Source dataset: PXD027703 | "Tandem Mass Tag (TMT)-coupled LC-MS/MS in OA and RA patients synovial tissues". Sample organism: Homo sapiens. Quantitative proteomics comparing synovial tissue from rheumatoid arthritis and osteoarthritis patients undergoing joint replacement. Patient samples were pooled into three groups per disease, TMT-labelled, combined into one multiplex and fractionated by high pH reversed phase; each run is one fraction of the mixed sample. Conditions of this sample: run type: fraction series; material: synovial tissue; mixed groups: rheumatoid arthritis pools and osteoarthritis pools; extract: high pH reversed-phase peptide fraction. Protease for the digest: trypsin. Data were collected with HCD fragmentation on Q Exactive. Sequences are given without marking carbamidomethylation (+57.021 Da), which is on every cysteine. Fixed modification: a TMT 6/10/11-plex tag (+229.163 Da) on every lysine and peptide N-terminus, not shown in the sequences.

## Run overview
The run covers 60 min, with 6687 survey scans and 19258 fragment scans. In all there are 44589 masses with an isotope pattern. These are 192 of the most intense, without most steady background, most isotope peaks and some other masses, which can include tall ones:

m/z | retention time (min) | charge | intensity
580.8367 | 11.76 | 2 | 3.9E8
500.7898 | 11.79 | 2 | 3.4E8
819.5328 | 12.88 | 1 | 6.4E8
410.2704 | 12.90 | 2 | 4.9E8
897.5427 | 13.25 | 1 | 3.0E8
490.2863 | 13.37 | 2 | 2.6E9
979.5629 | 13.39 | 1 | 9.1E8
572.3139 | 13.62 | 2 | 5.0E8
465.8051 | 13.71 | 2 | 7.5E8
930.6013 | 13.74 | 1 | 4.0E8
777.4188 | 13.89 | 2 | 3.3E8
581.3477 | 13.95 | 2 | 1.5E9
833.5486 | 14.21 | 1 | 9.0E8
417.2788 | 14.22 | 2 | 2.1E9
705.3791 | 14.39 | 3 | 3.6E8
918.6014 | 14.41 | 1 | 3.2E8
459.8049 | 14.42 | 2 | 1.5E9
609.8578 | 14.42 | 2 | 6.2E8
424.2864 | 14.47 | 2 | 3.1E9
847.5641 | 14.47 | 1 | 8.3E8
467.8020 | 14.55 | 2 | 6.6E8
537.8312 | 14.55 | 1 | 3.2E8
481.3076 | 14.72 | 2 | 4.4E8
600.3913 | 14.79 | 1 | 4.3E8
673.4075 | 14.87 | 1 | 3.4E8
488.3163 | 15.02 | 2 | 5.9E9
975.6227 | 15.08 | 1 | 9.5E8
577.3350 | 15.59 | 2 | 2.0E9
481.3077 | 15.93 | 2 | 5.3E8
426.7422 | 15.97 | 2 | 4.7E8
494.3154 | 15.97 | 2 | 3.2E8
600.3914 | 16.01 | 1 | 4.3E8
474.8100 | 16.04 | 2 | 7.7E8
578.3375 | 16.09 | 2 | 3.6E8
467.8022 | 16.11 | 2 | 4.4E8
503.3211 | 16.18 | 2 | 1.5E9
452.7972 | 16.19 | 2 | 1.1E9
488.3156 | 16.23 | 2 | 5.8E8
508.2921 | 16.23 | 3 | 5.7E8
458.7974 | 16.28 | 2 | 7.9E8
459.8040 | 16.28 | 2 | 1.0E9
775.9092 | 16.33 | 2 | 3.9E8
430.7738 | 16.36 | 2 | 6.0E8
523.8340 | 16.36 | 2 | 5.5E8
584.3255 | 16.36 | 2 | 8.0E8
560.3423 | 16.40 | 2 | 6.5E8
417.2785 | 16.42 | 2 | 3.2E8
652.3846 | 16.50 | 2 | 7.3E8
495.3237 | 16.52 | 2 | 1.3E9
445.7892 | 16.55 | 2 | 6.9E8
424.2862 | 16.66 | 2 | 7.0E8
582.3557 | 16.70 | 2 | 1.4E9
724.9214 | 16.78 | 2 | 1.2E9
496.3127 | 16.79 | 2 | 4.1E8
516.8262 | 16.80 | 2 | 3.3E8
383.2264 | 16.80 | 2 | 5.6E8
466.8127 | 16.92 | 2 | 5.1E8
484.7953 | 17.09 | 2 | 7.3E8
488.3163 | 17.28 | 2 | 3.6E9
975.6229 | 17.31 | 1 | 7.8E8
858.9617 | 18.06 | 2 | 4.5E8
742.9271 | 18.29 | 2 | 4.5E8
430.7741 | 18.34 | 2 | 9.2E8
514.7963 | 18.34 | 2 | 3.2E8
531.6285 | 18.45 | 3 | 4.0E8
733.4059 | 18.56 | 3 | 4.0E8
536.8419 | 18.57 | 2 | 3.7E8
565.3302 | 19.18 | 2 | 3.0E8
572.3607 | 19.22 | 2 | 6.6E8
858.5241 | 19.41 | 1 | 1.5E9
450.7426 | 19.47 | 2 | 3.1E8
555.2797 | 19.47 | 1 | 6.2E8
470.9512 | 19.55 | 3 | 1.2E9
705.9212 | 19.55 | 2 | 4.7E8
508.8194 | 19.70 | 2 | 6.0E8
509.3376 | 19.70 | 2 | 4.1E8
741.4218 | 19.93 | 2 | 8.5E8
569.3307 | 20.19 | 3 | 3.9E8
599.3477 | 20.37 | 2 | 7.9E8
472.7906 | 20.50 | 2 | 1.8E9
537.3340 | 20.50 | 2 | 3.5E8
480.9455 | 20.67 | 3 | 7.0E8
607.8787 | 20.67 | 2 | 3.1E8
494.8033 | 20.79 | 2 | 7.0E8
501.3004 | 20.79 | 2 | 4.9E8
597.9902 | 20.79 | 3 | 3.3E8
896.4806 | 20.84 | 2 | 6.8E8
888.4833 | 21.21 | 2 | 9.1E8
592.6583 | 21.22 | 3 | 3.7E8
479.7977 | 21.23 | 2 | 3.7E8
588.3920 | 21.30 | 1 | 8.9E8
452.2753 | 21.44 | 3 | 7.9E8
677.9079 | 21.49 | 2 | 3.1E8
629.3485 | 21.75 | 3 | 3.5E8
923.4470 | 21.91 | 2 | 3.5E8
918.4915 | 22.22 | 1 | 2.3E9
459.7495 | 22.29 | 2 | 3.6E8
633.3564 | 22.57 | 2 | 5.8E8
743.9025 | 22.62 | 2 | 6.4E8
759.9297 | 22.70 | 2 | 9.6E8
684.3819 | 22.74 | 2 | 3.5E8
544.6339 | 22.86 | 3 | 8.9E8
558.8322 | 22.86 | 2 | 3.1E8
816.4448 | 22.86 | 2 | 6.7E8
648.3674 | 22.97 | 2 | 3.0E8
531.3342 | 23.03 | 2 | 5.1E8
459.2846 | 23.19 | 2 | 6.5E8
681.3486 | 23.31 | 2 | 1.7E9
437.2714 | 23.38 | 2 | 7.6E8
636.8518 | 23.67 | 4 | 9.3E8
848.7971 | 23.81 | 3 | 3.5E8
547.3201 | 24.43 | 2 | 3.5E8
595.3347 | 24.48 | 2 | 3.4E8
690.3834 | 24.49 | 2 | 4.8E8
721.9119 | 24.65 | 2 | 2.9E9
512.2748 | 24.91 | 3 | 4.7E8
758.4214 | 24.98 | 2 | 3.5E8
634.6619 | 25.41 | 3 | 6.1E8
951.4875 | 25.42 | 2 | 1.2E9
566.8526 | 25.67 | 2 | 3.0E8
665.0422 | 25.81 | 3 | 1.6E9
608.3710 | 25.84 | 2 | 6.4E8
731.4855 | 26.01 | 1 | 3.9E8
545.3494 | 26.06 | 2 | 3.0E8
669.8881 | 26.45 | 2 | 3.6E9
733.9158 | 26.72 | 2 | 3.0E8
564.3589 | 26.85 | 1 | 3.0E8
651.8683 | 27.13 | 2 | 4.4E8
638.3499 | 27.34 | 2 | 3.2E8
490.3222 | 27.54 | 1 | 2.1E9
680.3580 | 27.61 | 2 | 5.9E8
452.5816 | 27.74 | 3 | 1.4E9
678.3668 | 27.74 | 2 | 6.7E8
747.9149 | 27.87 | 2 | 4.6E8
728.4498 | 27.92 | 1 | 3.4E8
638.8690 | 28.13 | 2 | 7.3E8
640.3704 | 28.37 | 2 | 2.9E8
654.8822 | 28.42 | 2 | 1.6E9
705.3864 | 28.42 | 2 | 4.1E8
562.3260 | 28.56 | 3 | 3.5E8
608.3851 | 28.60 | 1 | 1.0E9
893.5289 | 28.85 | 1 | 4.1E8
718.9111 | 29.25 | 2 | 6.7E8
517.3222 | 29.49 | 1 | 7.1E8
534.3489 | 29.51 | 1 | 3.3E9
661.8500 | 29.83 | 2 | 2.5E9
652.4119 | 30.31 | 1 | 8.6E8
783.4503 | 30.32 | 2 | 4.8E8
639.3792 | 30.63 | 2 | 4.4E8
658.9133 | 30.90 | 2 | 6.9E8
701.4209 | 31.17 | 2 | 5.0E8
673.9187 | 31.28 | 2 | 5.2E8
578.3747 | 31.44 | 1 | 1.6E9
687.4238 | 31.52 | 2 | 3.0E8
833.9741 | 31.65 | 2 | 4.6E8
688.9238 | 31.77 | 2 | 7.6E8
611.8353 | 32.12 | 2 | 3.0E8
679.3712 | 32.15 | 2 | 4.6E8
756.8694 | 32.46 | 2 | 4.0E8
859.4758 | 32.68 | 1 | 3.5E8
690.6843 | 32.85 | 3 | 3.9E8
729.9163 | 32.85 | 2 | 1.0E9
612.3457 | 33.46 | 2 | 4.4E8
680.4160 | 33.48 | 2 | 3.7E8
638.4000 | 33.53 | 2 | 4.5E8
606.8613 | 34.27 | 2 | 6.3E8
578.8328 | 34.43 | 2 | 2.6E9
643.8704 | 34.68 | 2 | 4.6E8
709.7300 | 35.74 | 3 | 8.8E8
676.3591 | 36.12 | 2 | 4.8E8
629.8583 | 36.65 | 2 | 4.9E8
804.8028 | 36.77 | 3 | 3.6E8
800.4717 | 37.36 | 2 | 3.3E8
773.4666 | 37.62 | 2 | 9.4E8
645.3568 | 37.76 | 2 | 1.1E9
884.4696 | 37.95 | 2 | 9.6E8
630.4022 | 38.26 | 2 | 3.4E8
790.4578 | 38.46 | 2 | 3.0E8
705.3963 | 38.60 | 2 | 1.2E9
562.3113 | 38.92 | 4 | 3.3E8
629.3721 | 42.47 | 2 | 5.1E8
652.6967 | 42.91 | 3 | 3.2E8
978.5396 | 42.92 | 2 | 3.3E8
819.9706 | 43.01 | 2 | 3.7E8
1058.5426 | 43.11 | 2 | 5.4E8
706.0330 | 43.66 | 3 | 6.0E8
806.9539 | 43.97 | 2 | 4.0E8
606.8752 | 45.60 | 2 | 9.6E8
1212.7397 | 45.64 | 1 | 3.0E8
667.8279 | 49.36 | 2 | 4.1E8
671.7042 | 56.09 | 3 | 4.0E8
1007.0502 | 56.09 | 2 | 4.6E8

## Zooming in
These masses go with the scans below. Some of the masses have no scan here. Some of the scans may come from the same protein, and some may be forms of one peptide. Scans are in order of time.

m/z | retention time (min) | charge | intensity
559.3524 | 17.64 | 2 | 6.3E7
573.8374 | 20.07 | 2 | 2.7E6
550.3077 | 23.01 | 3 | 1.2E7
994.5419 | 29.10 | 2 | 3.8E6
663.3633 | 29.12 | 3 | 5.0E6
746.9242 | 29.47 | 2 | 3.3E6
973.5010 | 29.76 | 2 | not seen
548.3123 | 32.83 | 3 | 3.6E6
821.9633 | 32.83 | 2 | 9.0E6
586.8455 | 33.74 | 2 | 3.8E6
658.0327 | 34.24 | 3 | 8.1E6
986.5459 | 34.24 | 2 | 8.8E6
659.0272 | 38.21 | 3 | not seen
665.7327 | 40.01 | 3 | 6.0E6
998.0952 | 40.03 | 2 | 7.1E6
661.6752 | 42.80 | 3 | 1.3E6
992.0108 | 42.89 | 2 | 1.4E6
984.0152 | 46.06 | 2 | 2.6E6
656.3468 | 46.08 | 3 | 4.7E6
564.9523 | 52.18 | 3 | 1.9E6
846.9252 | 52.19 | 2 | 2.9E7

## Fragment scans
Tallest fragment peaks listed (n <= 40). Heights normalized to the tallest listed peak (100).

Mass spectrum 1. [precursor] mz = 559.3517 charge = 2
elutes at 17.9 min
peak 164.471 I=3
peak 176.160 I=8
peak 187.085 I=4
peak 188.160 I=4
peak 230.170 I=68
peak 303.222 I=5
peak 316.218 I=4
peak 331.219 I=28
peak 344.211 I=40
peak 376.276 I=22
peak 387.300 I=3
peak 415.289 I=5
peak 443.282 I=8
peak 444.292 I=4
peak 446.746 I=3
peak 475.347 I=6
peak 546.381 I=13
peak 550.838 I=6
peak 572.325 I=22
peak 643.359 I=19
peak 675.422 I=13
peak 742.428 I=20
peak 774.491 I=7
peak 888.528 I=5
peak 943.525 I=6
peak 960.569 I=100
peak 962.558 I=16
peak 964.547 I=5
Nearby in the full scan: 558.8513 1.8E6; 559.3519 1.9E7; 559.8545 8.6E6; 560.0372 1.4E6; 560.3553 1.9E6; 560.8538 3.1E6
Best candidate: GGVEAVK - 0.99
Peak assignments:
230.170 whole tag
344.211 b2
572.325 b4
376.276 y1
742.428 b6
643.359 b5
546.381 y3
675.422 y4
443.282 b3
774.491 y5
550.838 precursor-NH3++
475.347 y2
415.289 a3
316.218 a2

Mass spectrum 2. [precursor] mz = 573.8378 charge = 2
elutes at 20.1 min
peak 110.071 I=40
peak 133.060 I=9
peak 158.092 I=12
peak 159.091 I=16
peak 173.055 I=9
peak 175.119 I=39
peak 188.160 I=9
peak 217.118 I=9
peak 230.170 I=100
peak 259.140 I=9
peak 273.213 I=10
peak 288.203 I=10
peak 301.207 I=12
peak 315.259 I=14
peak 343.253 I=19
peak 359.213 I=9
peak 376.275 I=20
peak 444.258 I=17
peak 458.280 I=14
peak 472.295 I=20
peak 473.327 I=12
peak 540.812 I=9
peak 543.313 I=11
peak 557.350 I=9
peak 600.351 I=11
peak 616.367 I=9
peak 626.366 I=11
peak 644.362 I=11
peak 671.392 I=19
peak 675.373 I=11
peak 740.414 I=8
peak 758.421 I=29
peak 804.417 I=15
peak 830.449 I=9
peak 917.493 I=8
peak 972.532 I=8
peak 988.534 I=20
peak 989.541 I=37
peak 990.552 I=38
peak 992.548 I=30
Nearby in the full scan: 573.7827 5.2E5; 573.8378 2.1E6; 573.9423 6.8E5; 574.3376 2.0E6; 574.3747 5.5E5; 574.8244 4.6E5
Best candidate: IEQASLTR - 0.99
Peak assignments:
230.170 whole tag
175.119 y1
758.421 b5
472.295 b2
343.253 b1
671.392 b4
804.417 y7
315.259 a1
158.092 y1-NH3
600.351 b3
675.373 y6
259.140 y2-NH3
740.414 b5-H2O

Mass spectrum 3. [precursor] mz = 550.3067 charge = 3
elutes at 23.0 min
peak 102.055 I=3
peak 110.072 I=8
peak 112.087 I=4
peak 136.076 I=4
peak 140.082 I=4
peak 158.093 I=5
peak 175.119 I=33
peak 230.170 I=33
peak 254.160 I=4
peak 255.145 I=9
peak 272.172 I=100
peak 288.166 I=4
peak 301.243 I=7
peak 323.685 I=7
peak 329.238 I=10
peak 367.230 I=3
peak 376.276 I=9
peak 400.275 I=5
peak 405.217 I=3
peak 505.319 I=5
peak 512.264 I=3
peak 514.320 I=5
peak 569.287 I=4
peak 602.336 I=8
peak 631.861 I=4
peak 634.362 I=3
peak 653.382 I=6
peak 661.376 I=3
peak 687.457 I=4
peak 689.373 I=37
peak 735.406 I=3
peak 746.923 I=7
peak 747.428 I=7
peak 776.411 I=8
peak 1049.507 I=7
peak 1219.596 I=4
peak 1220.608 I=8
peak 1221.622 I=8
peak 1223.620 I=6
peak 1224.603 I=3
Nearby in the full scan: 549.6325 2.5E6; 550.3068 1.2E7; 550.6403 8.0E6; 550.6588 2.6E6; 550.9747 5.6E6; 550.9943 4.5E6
Best candidate: VANFDEKDPR - 0.99
Peak assignments:
272.172 y2
689.373 b8++
230.170 whole tag
175.119 y1
329.238 b1
255.145 y2-NH3
776.411 b5
602.336 DEK internal
301.243 a1
400.275 b2
514.320 b3
158.093 y1-NH3
254.160 y2-H2O
112.087 imm R-NH3
631.861 b7++
102.055 imm E

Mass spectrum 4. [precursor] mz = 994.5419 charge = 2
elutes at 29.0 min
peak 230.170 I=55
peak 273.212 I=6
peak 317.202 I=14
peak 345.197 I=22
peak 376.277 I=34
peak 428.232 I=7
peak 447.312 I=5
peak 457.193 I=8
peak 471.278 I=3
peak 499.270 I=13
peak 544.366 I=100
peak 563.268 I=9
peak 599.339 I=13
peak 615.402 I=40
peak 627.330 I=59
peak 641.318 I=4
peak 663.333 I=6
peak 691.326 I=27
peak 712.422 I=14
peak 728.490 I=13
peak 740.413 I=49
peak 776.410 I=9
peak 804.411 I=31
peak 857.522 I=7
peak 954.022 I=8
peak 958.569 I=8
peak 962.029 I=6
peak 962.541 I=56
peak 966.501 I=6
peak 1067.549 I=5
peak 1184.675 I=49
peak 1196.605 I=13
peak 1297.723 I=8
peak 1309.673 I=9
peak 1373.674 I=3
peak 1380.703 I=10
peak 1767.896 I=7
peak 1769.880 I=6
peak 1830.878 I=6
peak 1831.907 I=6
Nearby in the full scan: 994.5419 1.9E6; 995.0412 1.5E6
Best candidate: DM[+15.9949]AQLPETEIAPAK - 0.99
Peak assignments:
544.366 y3
627.330 b4-CH4SO
962.541 precursor-CH4SO++
230.170 whole tag
740.413 y12-NH3++
1184.675 y9
615.402 y4
376.277 y1
804.411 b5
691.326 b4
345.197 b1
317.202 a1
499.270 b3-CH4SO
728.490 y5
1196.605 b9-CH4SO
563.268 b3
1309.673 b10-CH4SO
457.193 PETE internal
958.569 y7
428.232 b2-CH4SO
857.522 y6
663.333 a4
1067.549 b8-CH4SO
447.312 y2
1373.674 b10
471.278 y7-NH3++

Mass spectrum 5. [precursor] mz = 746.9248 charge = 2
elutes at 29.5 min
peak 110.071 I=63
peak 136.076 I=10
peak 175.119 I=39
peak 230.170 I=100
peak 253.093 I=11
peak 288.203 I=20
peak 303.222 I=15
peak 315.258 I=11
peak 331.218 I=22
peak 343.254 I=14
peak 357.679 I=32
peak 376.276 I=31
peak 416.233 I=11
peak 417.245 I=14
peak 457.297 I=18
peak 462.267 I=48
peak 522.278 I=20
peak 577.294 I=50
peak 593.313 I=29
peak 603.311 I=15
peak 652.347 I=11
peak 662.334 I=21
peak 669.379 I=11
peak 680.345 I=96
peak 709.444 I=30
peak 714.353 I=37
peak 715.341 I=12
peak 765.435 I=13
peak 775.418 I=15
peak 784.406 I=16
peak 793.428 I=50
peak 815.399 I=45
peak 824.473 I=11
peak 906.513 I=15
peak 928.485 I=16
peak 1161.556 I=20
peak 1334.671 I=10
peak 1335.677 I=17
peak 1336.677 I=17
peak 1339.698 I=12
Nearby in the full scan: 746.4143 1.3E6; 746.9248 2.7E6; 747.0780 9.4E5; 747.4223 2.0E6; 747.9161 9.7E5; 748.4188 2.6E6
Best candidate: LNPDN[+0.9840]GYIK - 0.99
Peak assignments:
230.170 whole tag
376.276 y1
709.444 y4
457.297 b2
784.406 b5
343.254 b1
315.258 a1
824.473 y5
669.379 b4
652.347 b4-NH3
136.076 imm Y

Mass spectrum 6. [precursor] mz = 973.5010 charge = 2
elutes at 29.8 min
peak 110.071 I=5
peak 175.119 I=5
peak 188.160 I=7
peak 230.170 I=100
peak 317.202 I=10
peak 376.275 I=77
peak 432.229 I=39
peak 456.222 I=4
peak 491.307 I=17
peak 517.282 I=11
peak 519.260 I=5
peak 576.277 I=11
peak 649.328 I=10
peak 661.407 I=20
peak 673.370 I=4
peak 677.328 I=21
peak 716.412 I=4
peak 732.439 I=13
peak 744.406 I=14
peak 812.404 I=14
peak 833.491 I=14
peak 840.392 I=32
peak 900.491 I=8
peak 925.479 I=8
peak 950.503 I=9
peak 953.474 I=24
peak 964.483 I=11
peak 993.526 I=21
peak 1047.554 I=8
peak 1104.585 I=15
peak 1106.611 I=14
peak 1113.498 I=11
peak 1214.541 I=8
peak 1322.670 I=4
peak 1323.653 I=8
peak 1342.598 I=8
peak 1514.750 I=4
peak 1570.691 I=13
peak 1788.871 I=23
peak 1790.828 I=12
Best candidate: SDSGTYICTAGIDK - 0.99
Peak assignments:
230.170 whole tag
376.275 y1
432.229 b2
840.392 b6
953.474 b7
677.328 b5
993.526 y7
661.407 y4
491.307 y2
833.491 y6
1106.611 y8
732.439 y5
1113.498 b8
576.277 b4
964.483 precursor-H2O++
317.202 b1
925.479 a7
1214.541 b9
1342.598 b11
519.260 b3
1514.750 y12

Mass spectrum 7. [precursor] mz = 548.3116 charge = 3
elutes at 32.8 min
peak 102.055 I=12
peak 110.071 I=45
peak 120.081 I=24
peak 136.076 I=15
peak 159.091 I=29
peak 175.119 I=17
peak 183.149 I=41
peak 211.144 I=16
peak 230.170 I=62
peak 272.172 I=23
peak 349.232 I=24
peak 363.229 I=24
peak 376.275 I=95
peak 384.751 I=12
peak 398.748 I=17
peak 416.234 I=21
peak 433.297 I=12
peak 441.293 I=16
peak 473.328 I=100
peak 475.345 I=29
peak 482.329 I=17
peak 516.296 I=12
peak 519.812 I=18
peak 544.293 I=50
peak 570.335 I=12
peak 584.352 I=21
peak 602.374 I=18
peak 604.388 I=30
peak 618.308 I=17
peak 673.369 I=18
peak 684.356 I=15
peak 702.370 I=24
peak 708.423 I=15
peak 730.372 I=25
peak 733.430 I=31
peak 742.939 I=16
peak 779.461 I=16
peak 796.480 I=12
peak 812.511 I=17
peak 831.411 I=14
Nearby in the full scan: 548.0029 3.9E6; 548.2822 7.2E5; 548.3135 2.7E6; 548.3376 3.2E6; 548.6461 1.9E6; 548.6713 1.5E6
Best candidate: GEQWTPIEPK - 0.99
Peak assignments:
473.328 y2
376.275 y1
230.170 whole tag
544.293 b3
183.149 PI-CO internal
159.091 imm W
730.372 b4
416.234 b2
602.374 y3
812.511 y5
211.144 PI internal
831.411 b5
102.055 imm E
516.296 a3

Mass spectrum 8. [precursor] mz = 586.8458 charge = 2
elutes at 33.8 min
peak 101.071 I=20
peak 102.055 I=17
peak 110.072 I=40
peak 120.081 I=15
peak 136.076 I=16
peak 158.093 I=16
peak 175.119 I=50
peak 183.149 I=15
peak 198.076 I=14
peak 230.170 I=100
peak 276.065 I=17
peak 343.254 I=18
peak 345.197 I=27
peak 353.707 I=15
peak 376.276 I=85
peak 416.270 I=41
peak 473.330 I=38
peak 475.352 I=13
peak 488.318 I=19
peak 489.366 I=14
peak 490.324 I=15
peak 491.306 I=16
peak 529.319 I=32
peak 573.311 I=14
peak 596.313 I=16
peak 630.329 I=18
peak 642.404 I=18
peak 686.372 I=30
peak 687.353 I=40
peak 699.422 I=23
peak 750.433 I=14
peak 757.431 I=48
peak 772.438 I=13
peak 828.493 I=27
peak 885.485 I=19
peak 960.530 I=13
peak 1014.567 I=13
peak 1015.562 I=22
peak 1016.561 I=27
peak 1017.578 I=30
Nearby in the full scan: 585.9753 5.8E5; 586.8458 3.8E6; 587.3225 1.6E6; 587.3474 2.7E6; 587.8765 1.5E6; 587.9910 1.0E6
Best candidate: DALLDQIR - 0.98
Peak assignments:
230.170 whole tag
175.119 y1
757.431 b5
529.319 b3
828.493 y7
345.197 b1
101.071 imm Q
885.485 b6
642.404 b4
158.093 y1-NH3

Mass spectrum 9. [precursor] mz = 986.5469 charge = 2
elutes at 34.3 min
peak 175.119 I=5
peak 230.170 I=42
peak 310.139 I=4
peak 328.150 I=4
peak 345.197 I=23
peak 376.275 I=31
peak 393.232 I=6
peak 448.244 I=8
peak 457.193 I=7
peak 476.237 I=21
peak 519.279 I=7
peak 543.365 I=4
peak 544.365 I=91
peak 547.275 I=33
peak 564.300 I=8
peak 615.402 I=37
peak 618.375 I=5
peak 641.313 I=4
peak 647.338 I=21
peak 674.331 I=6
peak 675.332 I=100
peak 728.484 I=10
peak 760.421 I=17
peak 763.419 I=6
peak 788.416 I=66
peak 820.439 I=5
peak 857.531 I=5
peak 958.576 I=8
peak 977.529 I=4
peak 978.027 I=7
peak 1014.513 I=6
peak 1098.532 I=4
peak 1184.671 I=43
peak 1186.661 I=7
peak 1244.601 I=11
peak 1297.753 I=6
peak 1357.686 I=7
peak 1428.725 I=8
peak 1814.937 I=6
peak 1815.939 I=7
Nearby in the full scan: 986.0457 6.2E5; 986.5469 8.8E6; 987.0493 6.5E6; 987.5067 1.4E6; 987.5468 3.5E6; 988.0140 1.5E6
Against scan 4, the neutral mass is about 15.99 Da lighter. Recurring here: that scan's b1, y1, y3, y4, y5, y6, y7 and y9. Shifted by that mass: that scan's b3 to 547.275, b4 to 675.332, b5 to 788.416, b10 to 1357.686.
Best candidate: DMAQLPETEIAPAK - 0.99
Peak assignments:
675.332 b4
544.365 y3
788.416 b5
1184.671 y9
230.170 whole tag
615.402 y4
547.275 b3
376.275 y1
345.197 b1
476.237 b2
647.338 a4
760.421 a5
1244.601 b9
728.484 y5
1428.725 b11
958.576 y7
448.244 a2
519.279 a3
457.193 PETE internal
1357.686 b10
978.027 precursor-NH3++
1297.753 y10
1014.513 b7
857.531 y6
641.313 PETEIA internal
1098.532 b8-NH3
310.139 PET-H2O internal
328.150 PET internal

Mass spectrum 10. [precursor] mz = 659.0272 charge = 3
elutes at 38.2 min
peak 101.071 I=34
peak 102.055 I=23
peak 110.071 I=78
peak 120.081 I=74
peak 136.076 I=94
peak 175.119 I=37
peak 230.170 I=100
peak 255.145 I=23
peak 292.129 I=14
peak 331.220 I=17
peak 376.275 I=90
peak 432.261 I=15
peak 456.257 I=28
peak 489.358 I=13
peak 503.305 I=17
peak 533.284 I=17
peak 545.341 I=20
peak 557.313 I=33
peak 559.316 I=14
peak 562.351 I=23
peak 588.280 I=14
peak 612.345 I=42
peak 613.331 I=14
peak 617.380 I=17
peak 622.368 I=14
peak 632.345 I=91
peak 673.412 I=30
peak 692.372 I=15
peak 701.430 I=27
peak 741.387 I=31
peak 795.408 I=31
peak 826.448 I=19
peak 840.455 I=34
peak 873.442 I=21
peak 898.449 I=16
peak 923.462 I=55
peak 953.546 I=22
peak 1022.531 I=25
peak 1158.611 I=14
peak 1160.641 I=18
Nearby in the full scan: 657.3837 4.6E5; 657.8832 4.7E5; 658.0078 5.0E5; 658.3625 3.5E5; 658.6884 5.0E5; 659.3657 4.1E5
Best candidate: TTAEYQVLVEGVPSPR - 0.99
Peak assignments:
230.170 whole tag
136.076 imm Y
632.345 b4
923.462 b6
612.345 y6
175.119 y1
840.455 y8
101.071 imm Q
795.408 b5
741.387 y7
456.257 y4
1022.531 b7
255.145 y2-NH3
102.055 imm E
953.546 y9
331.220 b1
503.305 b3
432.261 b2
292.129 YQ internal

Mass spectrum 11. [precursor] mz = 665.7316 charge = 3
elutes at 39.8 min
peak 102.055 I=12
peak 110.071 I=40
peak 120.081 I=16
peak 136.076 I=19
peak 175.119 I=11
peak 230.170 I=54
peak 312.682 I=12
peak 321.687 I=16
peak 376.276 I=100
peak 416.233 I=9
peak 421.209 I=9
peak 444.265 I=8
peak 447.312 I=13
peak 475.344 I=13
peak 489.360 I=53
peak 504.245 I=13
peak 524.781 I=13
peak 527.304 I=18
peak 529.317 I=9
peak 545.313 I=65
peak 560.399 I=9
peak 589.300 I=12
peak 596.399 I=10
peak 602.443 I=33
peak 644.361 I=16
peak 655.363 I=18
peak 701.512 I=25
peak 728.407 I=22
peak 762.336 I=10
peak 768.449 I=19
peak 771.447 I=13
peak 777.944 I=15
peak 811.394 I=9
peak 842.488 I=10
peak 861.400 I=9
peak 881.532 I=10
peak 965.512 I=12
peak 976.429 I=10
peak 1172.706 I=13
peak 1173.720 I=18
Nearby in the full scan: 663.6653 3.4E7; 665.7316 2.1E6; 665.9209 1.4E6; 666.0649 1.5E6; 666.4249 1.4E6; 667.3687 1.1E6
Best candidate: DVTPPPETEVVLIK - 0.99
Peak assignments:
376.276 y1
545.313 b3
230.170 whole tag
489.360 y2
602.443 y3
701.512 y4
527.304 b3-H2O
965.512 b7
102.055 imm E
421.209 PPPE internal
444.265 b2

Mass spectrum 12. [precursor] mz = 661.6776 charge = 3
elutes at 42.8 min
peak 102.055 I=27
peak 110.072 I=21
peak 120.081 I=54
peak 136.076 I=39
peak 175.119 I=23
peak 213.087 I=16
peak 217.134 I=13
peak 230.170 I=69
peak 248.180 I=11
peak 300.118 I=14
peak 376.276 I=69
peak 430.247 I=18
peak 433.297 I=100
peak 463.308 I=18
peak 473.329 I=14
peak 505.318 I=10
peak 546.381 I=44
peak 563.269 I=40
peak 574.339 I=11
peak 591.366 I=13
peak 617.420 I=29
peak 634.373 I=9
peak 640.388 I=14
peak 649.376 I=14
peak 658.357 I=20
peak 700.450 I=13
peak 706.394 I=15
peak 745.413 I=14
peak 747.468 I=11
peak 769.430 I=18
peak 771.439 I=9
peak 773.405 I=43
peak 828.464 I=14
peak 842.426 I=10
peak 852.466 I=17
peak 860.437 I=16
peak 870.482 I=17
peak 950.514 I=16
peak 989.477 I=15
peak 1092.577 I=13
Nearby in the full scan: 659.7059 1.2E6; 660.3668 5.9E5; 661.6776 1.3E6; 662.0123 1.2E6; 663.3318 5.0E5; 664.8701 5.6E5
Best candidate: DMSPLSETEM[+15.9949]ALGK - 0.99
Peak assignments:
433.297 y2
376.276 y1
230.170 whole tag
546.381 y3
773.405 b5
563.269 b3
617.420 y4
102.055 imm E
860.437 b6
989.477 b7
745.413 a5
700.450 y5-CH4SO
842.426 b6-H2O

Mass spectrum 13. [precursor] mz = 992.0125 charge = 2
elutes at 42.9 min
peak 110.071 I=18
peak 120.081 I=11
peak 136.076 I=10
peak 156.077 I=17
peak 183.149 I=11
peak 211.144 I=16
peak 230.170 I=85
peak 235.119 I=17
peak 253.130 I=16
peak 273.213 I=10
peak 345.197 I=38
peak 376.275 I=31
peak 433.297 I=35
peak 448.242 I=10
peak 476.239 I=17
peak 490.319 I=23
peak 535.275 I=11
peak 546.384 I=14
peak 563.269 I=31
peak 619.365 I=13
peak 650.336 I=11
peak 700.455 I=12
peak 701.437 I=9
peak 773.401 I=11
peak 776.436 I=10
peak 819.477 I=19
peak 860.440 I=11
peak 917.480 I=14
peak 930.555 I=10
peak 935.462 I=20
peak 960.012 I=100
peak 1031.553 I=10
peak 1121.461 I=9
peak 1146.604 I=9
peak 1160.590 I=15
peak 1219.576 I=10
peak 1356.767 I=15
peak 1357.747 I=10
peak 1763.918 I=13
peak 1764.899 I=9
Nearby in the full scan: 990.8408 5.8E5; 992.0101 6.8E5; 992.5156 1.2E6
Same neutral mass as scan 12, at another charge and at about the same time. Recurring here: scan 12's b3, b5, b6, y1, y2 and y3.
Best candidate: DMSPLSETEM[+15.9949]ALGK - 0.99
Peak assignments:
960.012 precursor-CH4SO++
230.170 whole tag
345.197 b1
433.297 y2
563.269 b3
376.275 y1
476.239 b2
546.384 y3
700.455 y5-CH4SO
535.275 a3
773.401 b5
860.440 b6
1219.576 b9
448.242 a2

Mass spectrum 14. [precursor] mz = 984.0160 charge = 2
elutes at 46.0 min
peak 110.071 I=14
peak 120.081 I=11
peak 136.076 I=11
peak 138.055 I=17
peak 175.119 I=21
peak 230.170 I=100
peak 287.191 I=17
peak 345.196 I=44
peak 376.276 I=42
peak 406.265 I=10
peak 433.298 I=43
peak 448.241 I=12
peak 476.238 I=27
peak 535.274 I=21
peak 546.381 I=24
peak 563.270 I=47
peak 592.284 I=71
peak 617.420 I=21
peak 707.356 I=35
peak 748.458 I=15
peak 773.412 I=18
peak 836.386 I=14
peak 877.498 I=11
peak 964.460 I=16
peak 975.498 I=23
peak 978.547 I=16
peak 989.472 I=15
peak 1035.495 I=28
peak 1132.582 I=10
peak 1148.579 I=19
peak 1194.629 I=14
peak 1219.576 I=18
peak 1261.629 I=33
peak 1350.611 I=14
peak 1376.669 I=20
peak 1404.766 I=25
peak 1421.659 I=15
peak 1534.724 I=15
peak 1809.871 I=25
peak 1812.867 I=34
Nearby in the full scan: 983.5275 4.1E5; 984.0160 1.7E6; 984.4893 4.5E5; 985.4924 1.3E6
Against scan 13, the neutral mass is about 15.99 Da lighter. Shared peaks include scan 13's b1, b2, b3, b5, b9, y1, y2 and y3.
Best candidate: DMSPLSETEMALGK - 0.99
Peak assignments:
230.170 whole tag
563.270 b3
345.196 b1
433.298 y2
376.276 y1
476.238 b2
1404.766 y11
546.381 y3
975.498 precursor-NH3++
617.420 y4
535.274 a3
1219.576 b9
773.412 b5
978.547 y7
1534.724 b12
989.472 b7
1421.659 b11
748.458 y5
1194.629 y9
1350.611 b10
448.241 a2
877.498 y6

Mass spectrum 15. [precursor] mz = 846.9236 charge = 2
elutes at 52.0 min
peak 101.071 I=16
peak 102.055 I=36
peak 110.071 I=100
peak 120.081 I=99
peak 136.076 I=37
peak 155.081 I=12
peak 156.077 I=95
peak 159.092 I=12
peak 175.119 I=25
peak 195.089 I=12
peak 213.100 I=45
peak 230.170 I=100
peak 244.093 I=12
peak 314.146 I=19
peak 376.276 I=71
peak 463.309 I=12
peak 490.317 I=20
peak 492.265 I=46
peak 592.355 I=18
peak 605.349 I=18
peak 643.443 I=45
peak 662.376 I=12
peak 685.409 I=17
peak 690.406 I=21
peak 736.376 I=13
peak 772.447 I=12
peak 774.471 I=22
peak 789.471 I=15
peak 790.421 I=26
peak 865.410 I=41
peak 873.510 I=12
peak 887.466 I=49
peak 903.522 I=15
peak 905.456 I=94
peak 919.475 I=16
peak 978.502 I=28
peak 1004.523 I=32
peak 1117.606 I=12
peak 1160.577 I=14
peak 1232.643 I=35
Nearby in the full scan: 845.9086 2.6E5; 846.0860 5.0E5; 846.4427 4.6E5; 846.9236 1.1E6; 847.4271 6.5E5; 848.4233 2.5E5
Best candidate: FDLGQDVIDFTGH - 0.99
Peak assignments:
230.170 whole tag
110.071 imm H
120.081 imm F
156.077 y1
905.456 b6
492.265 b2
213.100 y2
1232.643 b9
1004.523 b7
790.421 b5
314.146 y3
605.349 b3
101.071 imm Q
662.376 b4
244.093 QD internal
1117.606 b8
195.089 y2-H2O

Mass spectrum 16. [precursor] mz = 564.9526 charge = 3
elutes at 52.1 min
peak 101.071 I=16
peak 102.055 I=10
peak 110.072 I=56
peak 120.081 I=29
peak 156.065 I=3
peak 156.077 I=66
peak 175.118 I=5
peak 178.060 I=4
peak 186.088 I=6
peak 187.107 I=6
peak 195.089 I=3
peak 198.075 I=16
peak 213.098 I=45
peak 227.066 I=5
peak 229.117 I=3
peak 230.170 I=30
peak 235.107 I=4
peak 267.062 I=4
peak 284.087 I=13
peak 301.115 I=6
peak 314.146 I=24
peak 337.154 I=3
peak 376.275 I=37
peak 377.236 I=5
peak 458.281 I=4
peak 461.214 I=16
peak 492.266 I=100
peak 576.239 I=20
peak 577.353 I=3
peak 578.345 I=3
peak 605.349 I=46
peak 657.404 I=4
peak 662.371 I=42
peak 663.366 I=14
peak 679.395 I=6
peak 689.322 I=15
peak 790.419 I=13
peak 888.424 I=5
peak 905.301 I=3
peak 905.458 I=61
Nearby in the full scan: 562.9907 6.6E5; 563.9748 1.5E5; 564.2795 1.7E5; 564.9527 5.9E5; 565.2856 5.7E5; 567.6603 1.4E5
The same neutral mass as scan 15, at another charge and at about the same time. Recurring here: scan 15's b2, b3, b4, b6, y1, y2 and y3.
Best candidate: FDLGQDVIDFTGH - 0.99
Peak assignments:
492.266 b2
156.077 y1
905.458 b6
110.072 imm H
605.349 b3
213.098 y2
662.371 b4
230.170 whole tag
120.081 imm F
314.146 y3
576.239 y5
461.214 y4
101.071 imm Q
689.322 y6
186.088 GQ internal
301.115 GQD internal
377.236 b1
888.424 b6-NH3
195.089 y2-H2O
229.117 DL internal
577.353 a3

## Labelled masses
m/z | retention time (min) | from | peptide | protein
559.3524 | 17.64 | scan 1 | GGVEAVK | WASL
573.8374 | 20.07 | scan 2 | IEQASLTR | IFIT1
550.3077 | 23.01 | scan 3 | VANFDEKDPR | GDI2
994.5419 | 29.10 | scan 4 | DM[+15.9949]AQLPETEIAPAK | MAP4
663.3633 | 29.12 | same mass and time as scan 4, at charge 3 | DM[+15.9949]AQLPETEIAPAK | MAP4
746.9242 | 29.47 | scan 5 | LNPDN[+0.9840]GYIK | IFIT1
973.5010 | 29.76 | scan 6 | SDSGTYICTAGIDK | PECAM1
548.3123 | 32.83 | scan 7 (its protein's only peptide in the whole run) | GEQWTPIEPK | CYBA (rests on one peptide)
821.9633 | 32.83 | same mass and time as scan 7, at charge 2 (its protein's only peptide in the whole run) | GEQWTPIEPK | CYBA (rests on one peptide)
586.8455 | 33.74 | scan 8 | DALLDQIR | WASL
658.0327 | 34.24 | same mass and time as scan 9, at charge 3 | DMAQLPETEIAPAK | MAP4
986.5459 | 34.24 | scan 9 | DMAQLPETEIAPAK | MAP4
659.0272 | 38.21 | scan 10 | TTAEYQVLVEGVPSPR | PECAM1
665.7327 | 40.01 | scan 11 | DVTPPPETEVVLIK | MAP4
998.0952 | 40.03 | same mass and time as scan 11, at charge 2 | DVTPPPETEVVLIK | MAP4
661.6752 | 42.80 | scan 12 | DMSPLSETEM[+15.9949]ALGK | MAP4
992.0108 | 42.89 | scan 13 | DMSPLSETEM[+15.9949]ALGK | MAP4
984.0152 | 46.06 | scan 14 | DMSPLSETEMALGK | MAP4
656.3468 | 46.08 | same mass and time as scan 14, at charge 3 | DMSPLSETEMALGK | MAP4
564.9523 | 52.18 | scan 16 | FDLGQDVIDFTGH | GDI2 (or a close relative)
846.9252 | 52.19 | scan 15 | FDLGQDVIDFTGH | GDI2 (or a close relative)

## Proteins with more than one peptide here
- Scans 1 and 8: 2 peptides of Actin nucleation-promoting factor WASL (WASL, O00401). These scans cover residues 263-269 and 435-442 of its 505 residues.
- Scans 2 and 5: 2 peptides of Antiviral innate immune response effector IFIT1 (IFIT1, P09914). These scans cover residues 212-220 and 408-415 of its 478 residues.
- Scans 3, 15 and 16: 2 peptides of Rab GDP dissociation inhibitor beta (GDI2, P50395). These scans cover residues 147-156 and 175-187 of its 445 residues. 1 of the peptides could also come from a close relative.
- Scans 4, 9, 11, 12, 13 and 14: 3 peptides of Microtubule-associated protein 4 (MAP4, P27816). These scans cover residues 477-490 and 505-532 of its 1152 residues.
- Scans 6 and 10: 2 peptides of Platelet endothelial cell adhesion molecule (PECAM1, P16284). These scans cover residues 119-134 and 379-392 of its 738 residues.